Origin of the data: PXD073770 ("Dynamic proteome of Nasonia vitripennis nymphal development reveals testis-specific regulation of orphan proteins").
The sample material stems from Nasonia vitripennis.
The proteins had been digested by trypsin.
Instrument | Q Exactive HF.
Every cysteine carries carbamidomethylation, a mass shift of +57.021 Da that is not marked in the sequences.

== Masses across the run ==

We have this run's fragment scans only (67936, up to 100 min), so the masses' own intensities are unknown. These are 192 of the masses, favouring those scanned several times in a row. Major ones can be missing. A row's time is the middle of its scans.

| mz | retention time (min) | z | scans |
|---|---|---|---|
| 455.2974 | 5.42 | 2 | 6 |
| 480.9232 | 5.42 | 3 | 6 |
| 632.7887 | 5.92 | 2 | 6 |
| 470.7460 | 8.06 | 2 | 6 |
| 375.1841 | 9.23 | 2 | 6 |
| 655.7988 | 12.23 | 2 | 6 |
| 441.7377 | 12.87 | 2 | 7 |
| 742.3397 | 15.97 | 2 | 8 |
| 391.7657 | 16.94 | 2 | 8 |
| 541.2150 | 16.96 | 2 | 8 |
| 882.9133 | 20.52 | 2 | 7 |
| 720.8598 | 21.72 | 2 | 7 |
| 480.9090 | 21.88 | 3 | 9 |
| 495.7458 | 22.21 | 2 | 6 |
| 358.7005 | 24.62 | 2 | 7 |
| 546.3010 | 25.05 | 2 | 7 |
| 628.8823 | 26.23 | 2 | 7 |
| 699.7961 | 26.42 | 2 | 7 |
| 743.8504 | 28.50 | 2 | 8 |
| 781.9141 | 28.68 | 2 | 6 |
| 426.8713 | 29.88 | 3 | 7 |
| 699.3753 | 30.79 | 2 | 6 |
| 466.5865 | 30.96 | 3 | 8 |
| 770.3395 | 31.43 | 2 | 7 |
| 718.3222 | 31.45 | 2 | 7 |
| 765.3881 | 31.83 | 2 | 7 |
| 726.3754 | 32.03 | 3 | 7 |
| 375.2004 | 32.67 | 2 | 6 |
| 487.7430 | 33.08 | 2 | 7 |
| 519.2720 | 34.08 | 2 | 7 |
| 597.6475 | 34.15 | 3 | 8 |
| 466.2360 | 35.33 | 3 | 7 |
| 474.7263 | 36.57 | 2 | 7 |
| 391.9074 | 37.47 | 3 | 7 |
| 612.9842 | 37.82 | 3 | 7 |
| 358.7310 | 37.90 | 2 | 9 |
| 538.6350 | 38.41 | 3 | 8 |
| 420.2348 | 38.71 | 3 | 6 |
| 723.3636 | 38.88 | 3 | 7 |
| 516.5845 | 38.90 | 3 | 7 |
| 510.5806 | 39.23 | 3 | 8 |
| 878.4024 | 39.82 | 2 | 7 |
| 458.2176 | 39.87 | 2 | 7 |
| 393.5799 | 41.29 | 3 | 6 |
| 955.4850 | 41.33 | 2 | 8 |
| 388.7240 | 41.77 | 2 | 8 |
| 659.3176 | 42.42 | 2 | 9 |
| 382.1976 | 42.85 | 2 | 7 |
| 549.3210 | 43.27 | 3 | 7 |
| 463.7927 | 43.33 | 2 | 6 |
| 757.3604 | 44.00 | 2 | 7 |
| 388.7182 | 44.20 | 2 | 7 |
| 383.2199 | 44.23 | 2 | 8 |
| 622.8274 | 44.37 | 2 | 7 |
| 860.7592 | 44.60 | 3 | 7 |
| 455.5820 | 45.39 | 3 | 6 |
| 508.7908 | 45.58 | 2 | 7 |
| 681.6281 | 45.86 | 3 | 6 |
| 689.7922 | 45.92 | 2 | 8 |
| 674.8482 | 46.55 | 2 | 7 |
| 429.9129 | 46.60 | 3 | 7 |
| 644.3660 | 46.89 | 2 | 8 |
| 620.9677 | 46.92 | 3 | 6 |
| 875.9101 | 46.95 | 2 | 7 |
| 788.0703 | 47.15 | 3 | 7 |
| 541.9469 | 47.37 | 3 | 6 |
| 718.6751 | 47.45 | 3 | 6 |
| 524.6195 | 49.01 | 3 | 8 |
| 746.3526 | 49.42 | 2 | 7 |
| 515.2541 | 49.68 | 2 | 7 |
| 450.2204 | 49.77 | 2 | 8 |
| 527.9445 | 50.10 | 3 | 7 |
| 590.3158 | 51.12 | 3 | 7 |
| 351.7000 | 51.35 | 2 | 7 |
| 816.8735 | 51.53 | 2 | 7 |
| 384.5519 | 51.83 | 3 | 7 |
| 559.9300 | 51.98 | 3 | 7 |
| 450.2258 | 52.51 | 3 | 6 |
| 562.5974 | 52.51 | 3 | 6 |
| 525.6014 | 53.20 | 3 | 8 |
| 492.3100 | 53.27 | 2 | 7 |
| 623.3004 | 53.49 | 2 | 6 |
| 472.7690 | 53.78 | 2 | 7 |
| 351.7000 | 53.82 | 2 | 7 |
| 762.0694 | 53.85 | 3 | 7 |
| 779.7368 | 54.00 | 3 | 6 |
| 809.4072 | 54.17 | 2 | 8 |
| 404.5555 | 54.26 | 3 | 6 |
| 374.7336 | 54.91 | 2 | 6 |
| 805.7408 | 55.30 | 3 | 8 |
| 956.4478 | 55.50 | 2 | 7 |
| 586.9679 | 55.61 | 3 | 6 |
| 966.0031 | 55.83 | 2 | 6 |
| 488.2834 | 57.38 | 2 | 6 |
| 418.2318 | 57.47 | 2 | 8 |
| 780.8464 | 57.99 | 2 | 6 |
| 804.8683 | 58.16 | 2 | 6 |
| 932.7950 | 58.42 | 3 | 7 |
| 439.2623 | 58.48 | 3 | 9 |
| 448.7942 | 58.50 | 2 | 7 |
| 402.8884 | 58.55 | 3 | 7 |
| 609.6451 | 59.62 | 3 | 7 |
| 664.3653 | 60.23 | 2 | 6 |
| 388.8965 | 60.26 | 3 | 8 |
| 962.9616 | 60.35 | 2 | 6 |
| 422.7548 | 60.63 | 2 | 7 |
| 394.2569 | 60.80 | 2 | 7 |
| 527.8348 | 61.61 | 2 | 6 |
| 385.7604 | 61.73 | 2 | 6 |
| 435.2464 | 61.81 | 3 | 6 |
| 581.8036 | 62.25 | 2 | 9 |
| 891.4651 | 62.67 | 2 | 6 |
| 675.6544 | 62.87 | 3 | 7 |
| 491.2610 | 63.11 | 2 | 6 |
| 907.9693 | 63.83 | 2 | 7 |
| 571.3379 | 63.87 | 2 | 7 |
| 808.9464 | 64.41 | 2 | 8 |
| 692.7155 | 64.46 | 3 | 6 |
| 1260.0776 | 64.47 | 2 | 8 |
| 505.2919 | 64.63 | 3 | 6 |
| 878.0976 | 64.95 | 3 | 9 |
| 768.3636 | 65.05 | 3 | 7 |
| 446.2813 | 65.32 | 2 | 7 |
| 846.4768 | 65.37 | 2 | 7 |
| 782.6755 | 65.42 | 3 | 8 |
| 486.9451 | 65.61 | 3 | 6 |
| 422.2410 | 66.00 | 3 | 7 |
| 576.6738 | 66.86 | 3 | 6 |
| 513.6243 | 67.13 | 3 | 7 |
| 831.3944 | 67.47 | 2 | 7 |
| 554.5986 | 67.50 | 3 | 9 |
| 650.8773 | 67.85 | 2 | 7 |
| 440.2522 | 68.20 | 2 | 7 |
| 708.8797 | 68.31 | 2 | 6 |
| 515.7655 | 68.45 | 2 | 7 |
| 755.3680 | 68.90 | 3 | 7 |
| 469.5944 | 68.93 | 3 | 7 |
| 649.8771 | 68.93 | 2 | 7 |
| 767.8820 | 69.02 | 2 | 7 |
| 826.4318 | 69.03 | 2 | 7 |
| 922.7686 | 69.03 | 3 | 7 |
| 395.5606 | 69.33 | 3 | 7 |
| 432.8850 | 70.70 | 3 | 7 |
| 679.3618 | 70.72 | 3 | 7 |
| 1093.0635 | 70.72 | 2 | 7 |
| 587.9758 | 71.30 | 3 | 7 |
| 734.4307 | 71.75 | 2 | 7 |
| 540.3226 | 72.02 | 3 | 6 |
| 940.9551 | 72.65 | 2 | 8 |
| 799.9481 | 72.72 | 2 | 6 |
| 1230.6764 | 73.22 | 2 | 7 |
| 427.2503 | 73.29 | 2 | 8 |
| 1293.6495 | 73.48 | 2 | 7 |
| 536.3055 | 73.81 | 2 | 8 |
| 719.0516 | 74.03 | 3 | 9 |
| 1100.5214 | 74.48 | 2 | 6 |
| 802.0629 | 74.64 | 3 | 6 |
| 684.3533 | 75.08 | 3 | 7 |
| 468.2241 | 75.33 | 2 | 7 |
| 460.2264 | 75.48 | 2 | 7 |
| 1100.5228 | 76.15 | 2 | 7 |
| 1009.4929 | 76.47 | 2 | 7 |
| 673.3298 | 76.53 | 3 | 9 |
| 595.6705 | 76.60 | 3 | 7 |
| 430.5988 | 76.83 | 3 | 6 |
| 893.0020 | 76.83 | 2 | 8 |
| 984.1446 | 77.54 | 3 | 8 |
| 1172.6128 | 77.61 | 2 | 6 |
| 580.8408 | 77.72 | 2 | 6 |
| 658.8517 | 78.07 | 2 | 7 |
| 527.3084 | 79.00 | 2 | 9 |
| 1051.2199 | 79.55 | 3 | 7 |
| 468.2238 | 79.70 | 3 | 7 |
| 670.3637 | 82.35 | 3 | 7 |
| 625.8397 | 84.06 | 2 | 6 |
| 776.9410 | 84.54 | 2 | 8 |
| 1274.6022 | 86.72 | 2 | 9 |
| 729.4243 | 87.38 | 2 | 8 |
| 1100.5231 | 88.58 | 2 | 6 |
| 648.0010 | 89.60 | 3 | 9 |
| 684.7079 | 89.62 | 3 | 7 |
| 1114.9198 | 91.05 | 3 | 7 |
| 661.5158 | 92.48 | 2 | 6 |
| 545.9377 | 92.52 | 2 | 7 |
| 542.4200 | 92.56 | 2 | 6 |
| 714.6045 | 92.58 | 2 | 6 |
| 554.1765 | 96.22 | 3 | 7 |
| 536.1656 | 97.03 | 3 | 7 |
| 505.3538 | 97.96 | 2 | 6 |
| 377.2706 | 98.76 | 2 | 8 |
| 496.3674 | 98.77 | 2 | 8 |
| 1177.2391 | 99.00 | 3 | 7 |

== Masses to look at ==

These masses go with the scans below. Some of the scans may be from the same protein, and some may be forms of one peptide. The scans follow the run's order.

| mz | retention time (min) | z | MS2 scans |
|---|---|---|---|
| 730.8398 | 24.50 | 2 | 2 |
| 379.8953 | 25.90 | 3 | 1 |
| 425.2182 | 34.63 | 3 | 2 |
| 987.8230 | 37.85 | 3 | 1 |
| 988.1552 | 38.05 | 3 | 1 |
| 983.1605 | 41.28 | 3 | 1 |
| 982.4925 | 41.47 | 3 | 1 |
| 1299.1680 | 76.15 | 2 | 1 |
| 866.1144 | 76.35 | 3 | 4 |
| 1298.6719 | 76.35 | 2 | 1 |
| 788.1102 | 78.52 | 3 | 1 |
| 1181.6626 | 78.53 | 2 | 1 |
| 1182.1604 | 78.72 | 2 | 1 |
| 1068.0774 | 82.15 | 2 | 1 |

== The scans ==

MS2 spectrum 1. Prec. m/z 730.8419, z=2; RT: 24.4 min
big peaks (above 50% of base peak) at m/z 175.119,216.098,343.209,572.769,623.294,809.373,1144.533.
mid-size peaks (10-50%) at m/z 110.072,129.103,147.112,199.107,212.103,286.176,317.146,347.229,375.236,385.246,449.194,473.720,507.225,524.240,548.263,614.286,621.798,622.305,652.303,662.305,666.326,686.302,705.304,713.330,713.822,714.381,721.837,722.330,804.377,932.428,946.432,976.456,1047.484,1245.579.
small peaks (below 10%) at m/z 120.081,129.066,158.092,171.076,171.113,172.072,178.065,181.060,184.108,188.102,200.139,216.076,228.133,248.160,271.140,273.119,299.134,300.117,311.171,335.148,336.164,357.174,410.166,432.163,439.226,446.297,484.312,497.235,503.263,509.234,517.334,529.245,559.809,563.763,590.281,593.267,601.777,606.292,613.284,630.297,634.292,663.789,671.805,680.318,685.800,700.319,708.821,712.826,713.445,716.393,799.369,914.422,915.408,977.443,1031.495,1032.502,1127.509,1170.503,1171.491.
Annotated peaks: imm H (110.072); imm F (120.081); y1-NH3 (158.092); internal TP-CO (171.113); y1 (175.119); a2 (188.102); internal TP (199.107); b2 (216.098); b3-H2O (299.134); b3-NH3 (300.117); b3 (317.146); y2 (335.148); y3-NH3 (432.163); y3 (449.194); y7++ (473.720); b5-H2O (497.235); y8++ (524.240); y4 (548.263); b10++ (563.763); y9++ (572.769); y10-H2O++ (614.286); y10++ (623.294); b6-H2O (634.292); b6 (652.303); y5 (662.305); y11-NH3++ (671.805); y11++ (680.318); p-H2O++ (721.837); p-NH3++ (722.330); b7 (799.369); y6 (809.373); y7 (946.432); y8 (1047.484); y9-NH3 (1127.509); y9 (1144.533); y10 (1245.579)
Suggested sequence: TNTPTHFNVNCR
Estimated confidence: 99%
Could also be: none

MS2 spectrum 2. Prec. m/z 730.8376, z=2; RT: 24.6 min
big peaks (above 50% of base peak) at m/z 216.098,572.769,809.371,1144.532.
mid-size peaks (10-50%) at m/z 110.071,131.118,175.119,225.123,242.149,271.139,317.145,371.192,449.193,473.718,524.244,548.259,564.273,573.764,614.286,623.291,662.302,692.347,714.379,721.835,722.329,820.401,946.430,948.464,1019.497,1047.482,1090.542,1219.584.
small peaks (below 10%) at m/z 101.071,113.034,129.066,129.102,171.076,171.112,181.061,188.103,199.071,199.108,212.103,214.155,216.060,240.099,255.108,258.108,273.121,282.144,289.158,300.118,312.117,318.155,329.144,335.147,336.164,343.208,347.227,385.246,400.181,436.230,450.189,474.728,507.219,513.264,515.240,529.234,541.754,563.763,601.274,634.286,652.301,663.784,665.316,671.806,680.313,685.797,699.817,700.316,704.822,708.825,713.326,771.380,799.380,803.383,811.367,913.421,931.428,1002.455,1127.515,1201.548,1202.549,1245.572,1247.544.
Same precursor as scan 1 and at about the same time. The peaks in common include that scan's y7++, y8, y8++, y9, y9++, y10, y10++ and y11++.
Annotated peaks: imm H (110.071); internal TP-CO (171.112); y1 (175.119); a2 (188.103); b2-NH3 (199.071); internal TP (199.108); b2 (216.098); b3-NH3 (300.118); b3 (317.145); internal PTH-H2O (318.155); y2 (335.147); internal PTH (336.164); y3 (449.193); y7++ (473.718); b5 (515.240); y8++ (524.244); y4 (548.259); b10++ (563.763); y9++ (572.769); y10-H2O++ (614.286); y10++ (623.291); b6-H2O (634.286); b6 (652.301); y5 (662.302); y11-NH3++ (671.806); y11++ (680.313); p-H2O++ (721.835); p-NH3++ (722.329); a7 (771.380); b7 (799.380); y6 (809.371); b8 (913.421); y7 (946.430); y8 (1047.482); y9-NH3 (1127.515); y9 (1144.532); y10 (1245.572)
Suggested sequence: TNTPTHFNVNCR
Estimated confidence: 99%
Could also be: none

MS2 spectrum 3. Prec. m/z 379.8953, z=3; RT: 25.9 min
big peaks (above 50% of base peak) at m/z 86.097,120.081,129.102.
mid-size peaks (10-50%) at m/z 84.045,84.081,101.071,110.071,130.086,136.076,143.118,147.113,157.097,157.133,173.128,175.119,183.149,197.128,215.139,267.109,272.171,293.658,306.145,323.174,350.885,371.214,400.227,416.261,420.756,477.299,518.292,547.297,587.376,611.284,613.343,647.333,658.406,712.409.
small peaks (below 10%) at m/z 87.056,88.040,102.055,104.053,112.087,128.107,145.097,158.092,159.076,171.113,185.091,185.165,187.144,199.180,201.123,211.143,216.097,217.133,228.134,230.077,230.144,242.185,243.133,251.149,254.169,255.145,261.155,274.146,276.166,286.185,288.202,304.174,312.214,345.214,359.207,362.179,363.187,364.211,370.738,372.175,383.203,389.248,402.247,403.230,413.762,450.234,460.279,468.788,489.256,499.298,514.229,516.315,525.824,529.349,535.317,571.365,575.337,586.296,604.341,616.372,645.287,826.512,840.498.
Annotated peaks: imm Q-NH3 (84.045); imm K-NH3 (84.081); imm L/I (86.097); imm N (87.056); imm Q (101.071); imm R-NH3 (112.087); a2 (157.097); y1-NH3 (158.092); y1 (175.119); b2 (185.091); b5-H2O++ (254.169); y2-NH3 (255.145); y2 (272.171); y9+++ (350.885); y3-NH3 (383.203); y3 (400.227); y7++ (420.756); y8-NH3++ (468.788); y8++ (477.299); y4 (499.298); y9++ (525.824); y5 (613.343); y6 (712.409); y7 (840.498)
Suggested sequence: SPLKVNVQPR
Estimated confidence: 99%
Could also be: none

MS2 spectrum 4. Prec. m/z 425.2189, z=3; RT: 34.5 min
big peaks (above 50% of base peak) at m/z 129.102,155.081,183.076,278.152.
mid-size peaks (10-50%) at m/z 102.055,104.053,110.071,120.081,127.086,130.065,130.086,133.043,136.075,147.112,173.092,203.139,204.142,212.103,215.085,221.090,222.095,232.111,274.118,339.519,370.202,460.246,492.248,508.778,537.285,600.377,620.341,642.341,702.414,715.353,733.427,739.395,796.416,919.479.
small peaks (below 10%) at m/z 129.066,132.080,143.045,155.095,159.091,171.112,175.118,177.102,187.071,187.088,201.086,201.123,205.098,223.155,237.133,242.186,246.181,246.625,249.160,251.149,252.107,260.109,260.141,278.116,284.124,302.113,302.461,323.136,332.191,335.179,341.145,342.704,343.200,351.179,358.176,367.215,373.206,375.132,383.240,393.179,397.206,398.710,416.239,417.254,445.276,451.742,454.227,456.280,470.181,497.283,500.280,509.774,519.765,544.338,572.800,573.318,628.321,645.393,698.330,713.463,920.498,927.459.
Annotated peaks: a1 (102.055); imm M (104.053); y1-H2O (129.102); y1-NH3 (130.086); y1 (147.112); a2 (173.092); b2-H2O (183.076); b2 (201.086); internal GPG (212.103); y4++ (246.625); y2-H2O (260.141); y2 (278.152); internal PGE (284.124); y9+++ (339.519); internal GPGE (341.145); y6++ (367.215); y3 (393.179); internal PGEL (397.206); internal LKVD (456.280); y8++ (460.246); y4 (492.248); y9++ (508.778); y10++ (537.285); y11++ (572.800); y5 (620.341); y6 (733.427); y8 (919.479)
Suggested sequence: EAGPGELKVDMK
Estimated confidence: 99%
Could also be: none
Looks chimeric with: CVDWSMNHVK, charge 3, m/z 425.86; its peaks: y2 (246.181); b3 (375.132); y3 (383.240); y4 (497.283); y5 (628.321); y6 (715.353)

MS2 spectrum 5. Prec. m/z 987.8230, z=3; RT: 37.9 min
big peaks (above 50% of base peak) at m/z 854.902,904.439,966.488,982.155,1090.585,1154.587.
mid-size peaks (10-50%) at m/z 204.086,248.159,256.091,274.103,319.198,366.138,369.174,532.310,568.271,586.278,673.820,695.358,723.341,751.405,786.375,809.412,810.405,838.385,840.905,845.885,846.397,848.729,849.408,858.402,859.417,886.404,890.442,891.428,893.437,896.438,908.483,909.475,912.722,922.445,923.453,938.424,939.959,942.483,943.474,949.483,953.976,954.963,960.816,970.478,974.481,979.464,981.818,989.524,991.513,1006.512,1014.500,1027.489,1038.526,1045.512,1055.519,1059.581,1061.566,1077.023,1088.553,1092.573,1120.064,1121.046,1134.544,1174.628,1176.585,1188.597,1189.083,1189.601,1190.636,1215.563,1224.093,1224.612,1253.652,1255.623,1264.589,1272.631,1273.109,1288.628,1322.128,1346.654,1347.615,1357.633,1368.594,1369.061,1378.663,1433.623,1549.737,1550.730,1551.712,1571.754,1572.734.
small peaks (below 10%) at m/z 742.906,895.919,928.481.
Annotated peaks: y2 (248.159); b3-H2O (256.091); b3 (274.103); y3 (319.198); b4-H2O (369.174); y6 (532.310); b6-H2O (568.271); b6 (586.278); b7 (723.341); b15++ (786.375); y8 (809.412); b16-NH3++ (846.397); b16++ (854.902); b8 (886.404); b17-NH3++ (895.919); b17++ (904.439); y9 (908.483); y19-CH4SO++ (942.483); y27+++ (949.483); b18++ (953.976); p-CH4SO+++ (966.488); y19++ (974.481); p-H2O+++ (981.818); p-NH3+++ (982.155); y10-CH4SO (991.513); b9 (1014.500); b19++ (1027.489); y20++ (1038.526); y10 (1055.519); b20++ (1077.023); y11-CH4SO (1090.585); y21++ (1120.064); y11 (1154.587); y22++ (1188.597); b22++ (1215.563); y12 (1253.652); b25++ (1322.128); b15 (1571.754)
Suggested sequence: DGTIQAHYKPTSGSQHVVM(+15.99)VNYGGVATK
Estimated confidence: 99%
Could also be: none

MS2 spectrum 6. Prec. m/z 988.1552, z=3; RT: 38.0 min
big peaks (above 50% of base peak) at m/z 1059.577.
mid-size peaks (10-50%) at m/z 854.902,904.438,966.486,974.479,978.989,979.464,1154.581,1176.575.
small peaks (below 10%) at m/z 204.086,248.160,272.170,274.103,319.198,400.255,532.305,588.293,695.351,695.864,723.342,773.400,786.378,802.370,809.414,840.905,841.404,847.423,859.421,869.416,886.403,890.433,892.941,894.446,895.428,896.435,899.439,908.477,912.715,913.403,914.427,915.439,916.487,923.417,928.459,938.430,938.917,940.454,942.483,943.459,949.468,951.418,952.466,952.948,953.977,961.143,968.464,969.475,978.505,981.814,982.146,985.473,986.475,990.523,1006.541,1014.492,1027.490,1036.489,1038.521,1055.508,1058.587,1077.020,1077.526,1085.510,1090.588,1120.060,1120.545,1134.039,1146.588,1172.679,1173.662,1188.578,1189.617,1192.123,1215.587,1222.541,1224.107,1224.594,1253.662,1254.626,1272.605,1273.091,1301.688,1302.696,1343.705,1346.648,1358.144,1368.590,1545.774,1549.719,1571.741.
Annotated peaks: y2 (248.160); b3 (274.103); y3 (319.198); y4-H2O (400.255); y6 (532.305); y13++ (695.864); b7 (723.342); b15++ (786.378); y8 (809.414); b16++ (854.902); b8 (886.403); b17-H2O++ (895.428); b17++ (904.438); y9 (908.477); y19-CH4SO++ (942.483); b18++ (953.977); p-CH4SO+++ (966.486); y19++ (974.479); p-H2O+++ (981.814); p-NH3+++ (982.146); b9 (1014.492); b19++ (1027.490); y20++ (1038.521); y10 (1055.508); b20++ (1077.020); b20++ isotope (1077.526); y11-CH4SO (1090.588); y21++ (1120.060); b21++ (1134.039); y11 (1154.581); y22++ (1188.578); b22++ (1215.587); y23++ (1224.107); y12 (1253.662); b24++ (1272.605); b15 (1571.741)
Suggested sequence: DGTIQAHYKPTSGSQHVVM(+15.99)VNYGGVATK with an M+1 precursor
Estimated confidence: 99%
Could also be: none

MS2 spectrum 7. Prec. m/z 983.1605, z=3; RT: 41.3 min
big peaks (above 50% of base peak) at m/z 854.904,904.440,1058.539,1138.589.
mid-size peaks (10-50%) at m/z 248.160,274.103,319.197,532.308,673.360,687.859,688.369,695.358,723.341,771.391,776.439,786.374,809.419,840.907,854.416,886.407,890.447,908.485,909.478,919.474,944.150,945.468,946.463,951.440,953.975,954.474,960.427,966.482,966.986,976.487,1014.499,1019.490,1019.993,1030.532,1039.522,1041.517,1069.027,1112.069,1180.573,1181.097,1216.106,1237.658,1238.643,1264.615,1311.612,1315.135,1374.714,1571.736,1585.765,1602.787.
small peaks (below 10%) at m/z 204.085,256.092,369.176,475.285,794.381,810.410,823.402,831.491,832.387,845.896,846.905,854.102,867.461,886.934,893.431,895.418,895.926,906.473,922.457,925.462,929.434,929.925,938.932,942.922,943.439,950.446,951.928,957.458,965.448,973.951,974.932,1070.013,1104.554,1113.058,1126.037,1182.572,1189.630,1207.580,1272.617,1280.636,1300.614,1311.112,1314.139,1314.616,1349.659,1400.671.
Annotated peaks: y2 (248.160); b3-H2O (256.092); b3 (274.103); y3 (319.197); b4-H2O (369.176); y5 (475.285); y6 (532.308); y13++ (687.859); b7 (723.341); b15++ (786.374); y8 (809.419); b16-H2O++ (845.896); b16++ (854.904); b8 (886.407); b17-NH3++ (895.926); b17++ (904.440); y9 (908.485); y27+++ (944.150); b18-NH3++ (945.468); b18++ (953.975); b18++ isotope (954.474); y19++ (966.482); y19++ isotope (966.986); p-H2O+++ (976.487); b9 (1014.499); b19++ (1019.490); b19++ isotope (1019.993); y20++ (1030.532); y10 (1039.522); b20++ (1069.027); y21++ (1112.069); b21++ (1126.037); y11 (1138.589); b22++ (1207.580); y23++ (1216.106); y12 (1237.658); b24++ (1264.615); b25++ (1314.139); b26++ (1349.659); y13 (1374.714); b15 (1571.736)
Suggested sequence: DGTIQAHYKPTSGSQHVVMVNYGGVATK with an M+2 precursor
Estimated confidence: 99%
Could also be: none

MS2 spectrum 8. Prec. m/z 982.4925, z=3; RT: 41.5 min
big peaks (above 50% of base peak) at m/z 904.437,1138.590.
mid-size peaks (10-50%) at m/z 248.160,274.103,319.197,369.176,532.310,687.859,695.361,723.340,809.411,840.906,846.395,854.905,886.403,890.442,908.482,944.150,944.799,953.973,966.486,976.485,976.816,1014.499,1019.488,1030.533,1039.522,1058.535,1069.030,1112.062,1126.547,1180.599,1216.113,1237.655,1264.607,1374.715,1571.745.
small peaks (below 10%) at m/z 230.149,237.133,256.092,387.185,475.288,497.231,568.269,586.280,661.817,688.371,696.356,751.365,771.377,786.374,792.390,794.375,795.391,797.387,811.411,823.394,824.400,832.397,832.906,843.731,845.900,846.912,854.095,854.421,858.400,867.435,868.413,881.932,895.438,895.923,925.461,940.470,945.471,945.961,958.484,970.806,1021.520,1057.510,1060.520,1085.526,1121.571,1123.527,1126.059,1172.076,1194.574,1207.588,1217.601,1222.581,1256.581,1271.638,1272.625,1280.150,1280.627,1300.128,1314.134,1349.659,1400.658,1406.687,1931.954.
Relative to scan 5, this peptide measures about 15.99 Da lighter. Shared peaks include that scan's b16++, b17++, b18++, y2, y3, y6, y8 and y9. Moved by the same mass, divided by the ion's charge: that scan's b19++ to 1019.488, b20++ to 1069.030, b22++ to 1207.588, b25++ to 1314.134, y10 to 1039.522.
Annotated peaks: y2-H2O (230.149); internal HV (237.133); y2 (248.160); b3-H2O (256.092); b3 (274.103); y3 (319.197); b4-H2O (369.176); b4 (387.185); y5 (475.288); b5-H2O (497.231); y6 (532.310); b6-H2O (568.269); b6 (586.280); y13++ (687.859); b7 (723.340); b15++ (786.374); y8-NH3 (792.390); y8 (809.411); b16-H2O++ (845.900); b16-NH3++ (846.395); b16++ (854.905); y17++ (867.435); b8 (886.403); b17-H2O++ (895.438); b17-NH3++ (895.923); b17++ (904.437); y9 (908.482); y27+++ (944.150); b18++ (953.973); y19++ (966.486); p-H2O+++ (976.485); p-NH3+++ (976.816); b9 (1014.499); b19++ (1019.488); y10-H2O (1021.520); y20++ (1030.533); y10 (1039.522); b20-NH3++ (1060.520); b20++ (1069.030); y21++ (1112.062); y11-NH3 (1121.571); b21++ (1126.059); y11 (1138.590); y22-NH3++ (1172.076); y22++ (1180.599); b11-H2O (1194.574); b22++ (1207.588); y23++ (1216.113); y12 (1237.655); b24++ (1264.607); y24-NH3++ (1271.638); y24++ (1280.150); b25++ (1314.134); b26++ (1349.659); y13 (1374.715); b15 (1571.745); y19 (1931.954)
Suggested sequence: DGTIQAHYKPTSGSQHVVMVNYGGVATK
Estimated confidence: 99%
Could also be: none

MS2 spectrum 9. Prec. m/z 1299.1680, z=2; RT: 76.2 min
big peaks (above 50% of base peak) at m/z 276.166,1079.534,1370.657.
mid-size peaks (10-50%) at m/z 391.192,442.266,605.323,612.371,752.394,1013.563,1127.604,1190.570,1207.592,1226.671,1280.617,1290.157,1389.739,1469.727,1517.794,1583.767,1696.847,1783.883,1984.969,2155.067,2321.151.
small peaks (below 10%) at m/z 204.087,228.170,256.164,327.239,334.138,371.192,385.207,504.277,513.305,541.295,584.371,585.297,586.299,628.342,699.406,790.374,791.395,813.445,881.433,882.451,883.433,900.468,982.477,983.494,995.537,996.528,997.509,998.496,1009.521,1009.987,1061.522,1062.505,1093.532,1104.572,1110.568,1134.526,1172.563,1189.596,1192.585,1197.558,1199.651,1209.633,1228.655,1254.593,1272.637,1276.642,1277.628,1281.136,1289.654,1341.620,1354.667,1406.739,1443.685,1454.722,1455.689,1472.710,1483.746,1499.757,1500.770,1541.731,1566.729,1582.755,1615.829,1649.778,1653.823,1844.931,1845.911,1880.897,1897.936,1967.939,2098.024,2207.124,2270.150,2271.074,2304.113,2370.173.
Annotated peaks: b2 (228.170); y2 (276.166); b3 (327.239); internal VDGL (385.207); y3 (391.192); b4 (442.266); y4 (504.277); y5 (605.323); b6 (612.371); b7 (699.406); y6 (752.394); b8 (813.445); y7 (881.433); y15-H2O++ (883.433); b9 (900.468); y8 (982.477); b10-NH3 (996.528); b10 (1013.563); y9-H2O (1061.522); y9-NH3 (1062.505); y9 (1079.534); b11-NH3 (1110.568); b11 (1127.604); y10-H2O (1189.596); y10-NH3 (1190.570); y10 (1207.592); b12 (1226.671); p-H2O++ (1289.654); p-NH3++ (1290.157); y11 (1370.657); b13 (1389.739); y12 (1469.727); b14-NH3 (1500.770); b14 (1517.794); y13-NH3 (1566.729); y13 (1583.767); y14 (1696.847); y15 (1783.883); b17 (1844.931); y16-NH3 (1880.897); y16 (1897.936); y17-NH3 (1967.939); y17 (1984.969); y18 (2098.024); y19 (2155.067); b21 (2321.151)
Suggested sequence: VKVDGLSNSLNVYQPTEFTIDTR with an M+1 precursor
Estimated confidence: 99%
Could also be: none

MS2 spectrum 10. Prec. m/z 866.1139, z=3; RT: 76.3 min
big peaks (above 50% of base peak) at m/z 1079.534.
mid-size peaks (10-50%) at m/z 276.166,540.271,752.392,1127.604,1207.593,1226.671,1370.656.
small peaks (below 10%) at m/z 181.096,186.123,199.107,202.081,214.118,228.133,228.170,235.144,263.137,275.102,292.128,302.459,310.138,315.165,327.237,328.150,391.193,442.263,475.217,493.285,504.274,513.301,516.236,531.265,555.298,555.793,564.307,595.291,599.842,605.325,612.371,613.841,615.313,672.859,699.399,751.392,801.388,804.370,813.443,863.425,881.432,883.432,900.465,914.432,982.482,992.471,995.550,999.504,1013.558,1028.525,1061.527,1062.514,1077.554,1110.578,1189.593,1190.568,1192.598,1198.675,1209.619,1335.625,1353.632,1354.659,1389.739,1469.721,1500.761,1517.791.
Annotated peaks: internal PT-H2O (181.096); internal NV-CO (186.123); internal PT (199.107); internal SN (202.081); internal NV (214.118); internal LN (228.133); b2 (228.170); internal VY-CO (235.144); internal VY (263.137); y2 (276.166); internal YQ (292.128); internal PTE-H2O (310.138); internal LSN (315.165); b3 (327.237); internal PTE (328.150); y3 (391.193); b4 (442.263); internal PTEF (475.217); y4 (504.274); y9-H2O++ (531.265); y9++ (540.271); b11-H2O++ (555.298); b11-NH3++ (555.793); b11++ (564.307); y10-H2O++ (595.291); y5 (605.325); b6 (612.371); b12++ (613.841); b7 (699.399); y6 (752.392); b8 (813.443); y7-H2O (863.425); y7 (881.432); y15-H2O++ (883.432); y8 (982.482); b10-H2O (995.550); b10 (1013.558); y9-H2O (1061.527); y9-NH3 (1062.514); y9 (1079.534); b11-NH3 (1110.578); b11 (1127.604); y10-H2O (1189.593); y10-NH3 (1190.568); a12 (1198.675); y10 (1207.593); b12 (1226.671); y11-NH3 (1353.632); y11 (1370.656); b13 (1389.739); y12 (1469.721); b14-NH3 (1500.761); b14 (1517.791)
Suggested sequence: VKVDGLSNSLNVYQPTEFTIDTR
Estimated confidence: 99%
Could also be: none

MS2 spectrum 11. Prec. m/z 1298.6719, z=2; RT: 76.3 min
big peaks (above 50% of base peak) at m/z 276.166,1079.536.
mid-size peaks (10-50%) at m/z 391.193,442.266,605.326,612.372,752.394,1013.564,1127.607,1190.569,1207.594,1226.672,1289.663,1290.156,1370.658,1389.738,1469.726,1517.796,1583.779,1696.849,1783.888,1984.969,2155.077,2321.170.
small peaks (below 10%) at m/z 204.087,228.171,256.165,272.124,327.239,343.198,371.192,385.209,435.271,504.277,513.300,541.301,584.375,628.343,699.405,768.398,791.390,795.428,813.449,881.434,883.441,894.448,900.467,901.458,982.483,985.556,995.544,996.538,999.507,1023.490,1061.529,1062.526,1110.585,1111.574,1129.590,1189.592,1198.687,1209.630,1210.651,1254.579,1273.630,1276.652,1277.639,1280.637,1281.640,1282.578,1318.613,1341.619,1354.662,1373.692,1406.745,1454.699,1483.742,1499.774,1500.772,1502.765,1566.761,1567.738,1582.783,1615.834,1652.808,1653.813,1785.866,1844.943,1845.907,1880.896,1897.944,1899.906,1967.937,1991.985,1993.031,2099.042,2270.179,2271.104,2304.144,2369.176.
Same neutral mass as scan 10, in a different charge state and at about the same time. Recurring here: scan 10's y5, y6, y7, y8, y9, y10, y11 and y12.
Annotated peaks: b2 (228.171); internal VDG (272.124); y2 (276.166); b3 (327.239); internal KVD (343.198); internal VDGL (385.209); y3 (391.193); b4 (442.266); y4 (504.277); a6 (584.375); y5 (605.326); b6 (612.372); b7 (699.405); y6 (752.394); b8-H2O (795.428); b8 (813.449); y7 (881.434); y8 (982.483); b10-H2O (995.544); b10-NH3 (996.538); b10 (1013.564); y9-H2O (1061.529); y9-H2O isotope (1062.526); y9 (1079.536); b11-NH3 (1110.585); b11 (1127.607); y10-H2O (1189.592); y10-NH3 (1190.569); a12 (1198.687); y10 (1207.594); b12 (1226.672); p-H2O++ (1289.663); p-NH3++ (1290.156); y11 (1370.658); b13 (1389.738); y12 (1469.726); b14-H2O (1499.774); b14-NH3 (1500.772); b14 (1517.796); y13 (1583.779); y14 (1696.849); y15 (1783.888); b17 (1844.943); y16-NH3 (1880.896); y16 (1897.944); y17-NH3 (1967.937); y17 (1984.969); y19 (2155.077); b21-NH3 (2304.144); b21 (2321.170); y21 (2369.176)
Suggested sequence: VKVDGLSNSLNVYQPTEFTIDTR
Estimated confidence: 98%
Could also be: none

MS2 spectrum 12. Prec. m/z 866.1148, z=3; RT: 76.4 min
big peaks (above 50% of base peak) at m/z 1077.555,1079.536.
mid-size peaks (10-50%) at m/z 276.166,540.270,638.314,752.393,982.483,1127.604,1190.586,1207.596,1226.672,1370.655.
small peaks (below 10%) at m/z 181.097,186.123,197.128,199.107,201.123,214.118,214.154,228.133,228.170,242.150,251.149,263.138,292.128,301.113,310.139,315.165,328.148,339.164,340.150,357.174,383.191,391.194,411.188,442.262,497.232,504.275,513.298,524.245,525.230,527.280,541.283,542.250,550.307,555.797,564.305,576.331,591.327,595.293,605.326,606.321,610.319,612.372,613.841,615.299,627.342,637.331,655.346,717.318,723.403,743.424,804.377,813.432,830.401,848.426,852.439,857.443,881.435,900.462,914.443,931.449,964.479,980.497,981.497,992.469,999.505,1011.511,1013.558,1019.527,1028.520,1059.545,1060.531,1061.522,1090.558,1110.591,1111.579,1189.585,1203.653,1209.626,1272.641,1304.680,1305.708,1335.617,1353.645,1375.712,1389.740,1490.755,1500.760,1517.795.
The same precursor as scan 10 and at about the same time. The peaks in common include scan 10's y5, y6, y7, y8, y9, y9++, y10 and y11.
Annotated peaks: internal PT-H2O (181.097); internal NV-CO (186.123); internal PT (199.107); internal LS (201.123); internal NV (214.118); internal LN (228.133); b2 (228.170); internal VY (263.138); y2 (276.166); internal YQ (292.128); internal PTE-H2O (310.139); internal LSN (315.165); internal PTE (328.148); y3 (391.194); b4 (442.262); y4 (504.275); y9++ (540.270); b11-NH3++ (555.797); b11++ (564.305); y10-H2O++ (595.293); y5 (605.326); b6 (612.372); b12++ (613.841); y6 (752.393); y7 (881.435); y8-H2O (964.479); y8 (982.483); b10 (1013.558); y9-H2O (1061.522); y9 (1079.536); b11-NH3 (1110.591); b11 (1127.604); y10-H2O (1189.585); y10 (1207.596); b12 (1226.672); y11-NH3 (1353.645); y11 (1370.655); b13 (1389.740); b14-NH3 (1500.760); b14 (1517.795)
Suggested sequence: VKVDGLSNSLNVYQPTEFTIDTR
Estimated confidence: 99%
Could also be: none

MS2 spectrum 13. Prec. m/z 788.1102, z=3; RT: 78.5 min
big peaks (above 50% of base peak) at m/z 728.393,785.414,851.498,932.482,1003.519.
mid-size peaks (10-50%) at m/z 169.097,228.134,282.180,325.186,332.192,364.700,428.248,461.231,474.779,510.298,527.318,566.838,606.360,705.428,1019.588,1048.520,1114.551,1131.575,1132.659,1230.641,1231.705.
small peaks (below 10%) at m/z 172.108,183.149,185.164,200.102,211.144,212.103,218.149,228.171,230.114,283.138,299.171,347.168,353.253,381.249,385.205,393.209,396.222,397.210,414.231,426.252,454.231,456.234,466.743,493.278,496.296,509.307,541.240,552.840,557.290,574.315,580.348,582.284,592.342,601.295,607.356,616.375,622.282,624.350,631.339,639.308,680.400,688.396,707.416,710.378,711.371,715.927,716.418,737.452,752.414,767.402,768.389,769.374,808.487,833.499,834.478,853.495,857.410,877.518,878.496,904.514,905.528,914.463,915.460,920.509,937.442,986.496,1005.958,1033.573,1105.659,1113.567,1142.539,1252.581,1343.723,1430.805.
Annotated peaks: internal AP (169.097); internal QA-CO (172.108); internal QA (200.102); b2-NH3 (211.144); internal NP (212.103); y2 (218.149); internal LN (228.134); b2 (228.171); internal APL (282.180); internal NPA (283.138); internal VQA (299.171); internal PLN (325.186); y3 (332.192); internal QAF (347.168); y7++ (364.700); internal PALV (381.249); y8++ (393.209); internal APLN (396.222); internal VEAP (397.210); b8++ (426.252); internal KVEA (428.248); y4 (461.231); y9++ (466.743); b9++ (474.779); internal PLNPA (493.278); b5-H2O (509.307); b10++ (510.298); b5 (527.318); y5-NH3 (557.290); b11++ (566.838); y5 (574.315); internal PALVQA (580.348); internal PGLENA (582.284); b6-H2O (606.360); b12++ (616.375); y6 (631.339); b13++ (680.400); b14-NH3++ (707.416); y7-H2O (710.378); y7-NH3 (711.371); b14++ (715.927); y7 (728.393); b7 (737.452); y8-H2O (767.402); y8-NH3 (768.389); y8 (785.414); b8-NH3 (834.478); b8 (851.498); y9-H2O (914.463); y9-NH3 (915.460); y9 (932.482); y10-NH3 (986.496); y10 (1003.519); b10 (1019.588); y11-H2O (1113.567); y11-NH3 (1114.551); y11 (1131.575); b11 (1132.659); y12 (1230.641); y13 (1343.723)
Suggested sequence: VKVEAPLNPALVQAFGPGLENAK
Estimated confidence: 99%
Could also be: none

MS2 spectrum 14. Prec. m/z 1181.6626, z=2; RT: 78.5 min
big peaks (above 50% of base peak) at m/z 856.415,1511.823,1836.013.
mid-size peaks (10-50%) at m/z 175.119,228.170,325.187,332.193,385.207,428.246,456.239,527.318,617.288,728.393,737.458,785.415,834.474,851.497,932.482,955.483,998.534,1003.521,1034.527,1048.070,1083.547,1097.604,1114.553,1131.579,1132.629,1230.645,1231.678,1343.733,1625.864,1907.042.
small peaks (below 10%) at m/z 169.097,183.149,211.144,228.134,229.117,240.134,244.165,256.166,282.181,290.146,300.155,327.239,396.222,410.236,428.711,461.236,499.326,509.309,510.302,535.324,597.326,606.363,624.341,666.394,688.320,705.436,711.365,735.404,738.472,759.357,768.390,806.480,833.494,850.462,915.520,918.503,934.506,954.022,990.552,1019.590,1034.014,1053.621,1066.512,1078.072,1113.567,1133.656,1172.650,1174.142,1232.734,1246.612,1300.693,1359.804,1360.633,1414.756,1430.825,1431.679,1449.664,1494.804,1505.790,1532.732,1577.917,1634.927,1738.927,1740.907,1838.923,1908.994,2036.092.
The same neutral mass as scan 13, in a different charge state and at about the same time. Recurring here: that scan's y4, y7, y8, y9, y10, y11, y12 and y13.
Annotated peaks: internal AP (169.097); b2-NH3 (211.144); internal LN (228.134); b2 (228.170); internal VE (229.117); internal APL (282.181); internal VEA (300.155); internal PLN (325.187); b3 (327.239); y3 (332.193); internal APLN (396.222); y4 (461.236); a5 (499.326); b5-H2O (509.309); b5 (527.318); b6-H2O (606.363); y7-NH3 (711.365); y7 (728.393); b7 (737.458); y8-NH3 (768.390); y8 (785.415); b8-H2O (833.494); b8-NH3 (834.474); b8 (851.497); y18++ (918.503); y9 (932.482); y19++ (954.022); y10 (1003.521); b10 (1019.590); y11-H2O (1113.567); y11-NH3 (1114.553); y11 (1131.579); p-H2O++ (1172.650); y12 (1230.645); y13 (1343.733); b13 (1359.804); y14 (1414.756); b14 (1430.825); y15-NH3 (1494.804); y15 (1511.823); b15 (1577.917); y16 (1625.864); b16 (1634.927); y18 (1836.013); y19 (1907.042); y20 (2036.092)
Suggested sequence: VKVEAPLNPALVQAFGPGLENAK
Estimated confidence: 99%
Could also be: none

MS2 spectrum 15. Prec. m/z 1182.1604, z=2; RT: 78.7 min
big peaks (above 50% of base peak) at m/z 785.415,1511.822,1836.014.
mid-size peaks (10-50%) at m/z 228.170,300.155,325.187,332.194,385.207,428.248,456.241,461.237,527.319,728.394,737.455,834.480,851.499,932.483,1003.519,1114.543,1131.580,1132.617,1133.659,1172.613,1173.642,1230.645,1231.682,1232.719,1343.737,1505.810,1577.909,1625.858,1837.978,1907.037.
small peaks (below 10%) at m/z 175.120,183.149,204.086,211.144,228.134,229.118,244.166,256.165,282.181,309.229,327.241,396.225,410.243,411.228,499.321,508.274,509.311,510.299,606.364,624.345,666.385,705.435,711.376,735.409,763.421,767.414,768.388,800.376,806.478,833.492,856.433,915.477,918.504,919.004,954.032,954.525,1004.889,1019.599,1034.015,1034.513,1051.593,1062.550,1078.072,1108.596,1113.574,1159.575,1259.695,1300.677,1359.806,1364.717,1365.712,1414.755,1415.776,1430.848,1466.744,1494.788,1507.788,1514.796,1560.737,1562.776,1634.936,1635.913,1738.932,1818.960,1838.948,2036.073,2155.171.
Annotated peaks: b2-NH3 (211.144); internal LN (228.134); b2 (228.170); internal VE (229.118); internal APL (282.181); internal VEA (300.155); b3-H2O (309.229); internal PLN (325.187); b3 (327.241); y3 (332.194); internal APLN (396.225); internal KVEA (428.248); y4 (461.237); a5 (499.321); b5-H2O (509.311); b5-NH3 (510.299); b5 (527.319); b6-H2O (606.364); y7-NH3 (711.376); y7 (728.394); b7 (737.455); y8-H2O (767.414); y8-NH3 (768.388); y8 (785.415); b8-H2O (833.492); b8-NH3 (834.480); b8 (851.499); y18++ (918.504); y18++ isotope (919.004); y9 (932.483); y19++ (954.032); y19++ isotope (954.525); y10 (1003.519); b10 (1019.599); b22++ (1108.596); y11-H2O (1113.574); y11-NH3 (1114.543); y11 (1131.580); y12 (1230.645); y13 (1343.737); b13 (1359.806); y14 (1414.755); b14 (1430.848); y15-NH3 (1494.788); y15 (1511.822); b15 (1577.909); y16 (1625.858); b16 (1634.936); y17 (1738.932); y18-NH3 (1818.960); y18 (1836.014); y19 (1907.037); y20 (2036.073)
Suggested sequence: VKVEAPLNPALVQAFGPGLENAK with an M+1 precursor
Estimated confidence: 99%
Could also be: none

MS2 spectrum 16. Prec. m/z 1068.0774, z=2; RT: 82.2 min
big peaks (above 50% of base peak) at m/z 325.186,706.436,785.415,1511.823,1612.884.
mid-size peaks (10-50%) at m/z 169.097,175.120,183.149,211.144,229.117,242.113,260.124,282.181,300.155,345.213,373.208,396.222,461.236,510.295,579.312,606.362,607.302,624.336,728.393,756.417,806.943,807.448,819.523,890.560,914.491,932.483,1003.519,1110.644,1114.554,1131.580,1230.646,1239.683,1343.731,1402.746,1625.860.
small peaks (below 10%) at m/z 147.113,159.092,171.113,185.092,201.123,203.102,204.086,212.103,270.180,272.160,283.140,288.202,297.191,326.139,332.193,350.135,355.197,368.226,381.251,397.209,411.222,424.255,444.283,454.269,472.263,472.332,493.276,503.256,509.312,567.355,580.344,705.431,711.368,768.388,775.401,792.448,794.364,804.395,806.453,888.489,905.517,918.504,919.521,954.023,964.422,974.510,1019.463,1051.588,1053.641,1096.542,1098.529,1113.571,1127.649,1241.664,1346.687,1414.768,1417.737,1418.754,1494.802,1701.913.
Against scan 13, this peptide measures about 227.17 Da lighter. Recurring here: scan 13's y4, y7, y8, y9, y10, y11, y12 and y13. Moved by the same mass: scan 13's b5 to 300.155 (b3 here), b7 to 510.295 (b5 here), b8 to 624.336 (b6 here).
Annotated peaks: y1 (147.113); internal AP (169.097); internal GL (171.113); internal PL-CO (183.149); a2 (201.123); internal PL (211.144); internal NP (212.103); b2 (229.117); a3 (272.160); internal APL (282.181); internal NPA (283.140); b3 (300.155); internal PLN (325.186); y3 (332.193); internal PALV (381.251); internal APLN (396.222); b4 (397.209); internal EAPL (411.222); y4 (461.236); internal PLNPA (493.276); b5 (510.295); internal PALVQA (580.344); internal PLNPAL (606.362); b6-NH3 (607.302); b6 (624.336); y7-NH3 (711.368); y7 (728.393); y15++ (756.417); y8-NH3 (768.388); b8-NH3 (775.401); y8 (785.415); b9-NH3 (888.489); b9 (905.517); y18++ (918.504); y9 (932.483); y19++ (954.023); y10 (1003.519); y11-H2O (1113.571); y11-NH3 (1114.554); y11 (1131.580); y12 (1230.646); y13 (1343.731); y14 (1414.768); y15-NH3 (1494.802); y15 (1511.823); y16 (1625.860)
Suggested sequence: VEAPLNPALVQAFGPGLENAK
Estimated confidence: 99%
Could also be: none

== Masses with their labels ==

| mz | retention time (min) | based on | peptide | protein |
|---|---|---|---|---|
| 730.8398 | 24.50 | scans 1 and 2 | TNTPTHFNVNCR | Calponin-homology (CH) domain-containing protein (A0A7M7LQ93) |
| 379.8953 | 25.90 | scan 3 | SPLKVNVQPR | Calponin-homology (CH) domain-containing protein (A0A7M7LQ93) |
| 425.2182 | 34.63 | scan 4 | EAGPGELKVDMK | Calponin-homology (CH) domain-containing protein (A0A7M7LQ93) |
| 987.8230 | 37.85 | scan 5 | DGTIQAHYKPTSGSQHVVM(+15.99)VNYGGVATK | Calponin-homology (CH) domain-containing protein (A0A7M7LQ93) |
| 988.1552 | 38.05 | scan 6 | DGTIQAHYKPTSGSQHVVM(+15.99)VNYGGVATK with an M+1 precursor | Calponin-homology (CH) domain-containing protein (A0A7M7LQ93) |
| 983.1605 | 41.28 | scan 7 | DGTIQAHYKPTSGSQHVVMVNYGGVATK with an M+2 precursor | Calponin-homology (CH) domain-containing protein (A0A7M7LQ93) |
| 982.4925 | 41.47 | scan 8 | DGTIQAHYKPTSGSQHVVMVNYGGVATK | Calponin-homology (CH) domain-containing protein (A0A7M7LQ93) |
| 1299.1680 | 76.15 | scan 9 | VKVDGLSNSLNVYQPTEFTIDTR with an M+1 precursor | Calponin-homology (CH) domain-containing protein (A0A7M7LQ93) |
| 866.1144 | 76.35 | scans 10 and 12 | VKVDGLSNSLNVYQPTEFTIDTR | Calponin-homology (CH) domain-containing protein (A0A7M7LQ93) |
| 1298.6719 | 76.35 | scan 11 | VKVDGLSNSLNVYQPTEFTIDTR | Calponin-homology (CH) domain-containing protein (A0A7M7LQ93) |
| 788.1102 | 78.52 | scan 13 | VKVEAPLNPALVQAFGPGLENAK | Calponin-homology (CH) domain-containing protein (A0A7M7LQ93) |
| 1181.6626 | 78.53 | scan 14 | VKVEAPLNPALVQAFGPGLENAK | Calponin-homology (CH) domain-containing protein (A0A7M7LQ93) |
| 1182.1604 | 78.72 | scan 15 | VKVEAPLNPALVQAFGPGLENAK with an M+1 precursor | Calponin-homology (CH) domain-containing protein (A0A7M7LQ93) |
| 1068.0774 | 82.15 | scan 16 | VEAPLNPALVQAFGPGLENAK | Calponin-homology (CH) domain-containing protein (A0A7M7LQ93) |

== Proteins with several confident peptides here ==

- Scans 1, 2, 3, 4, 5, 6, 7, 8, 9, 10, 11, 12, 13, 14, 15 and 16: 7 peptides of Calponin-homology (CH) domain-containing protein (A0A7M7LQ93). These scans cover residues 722-749, 755-801, 846-855 and 861-883 of its 2242 residues.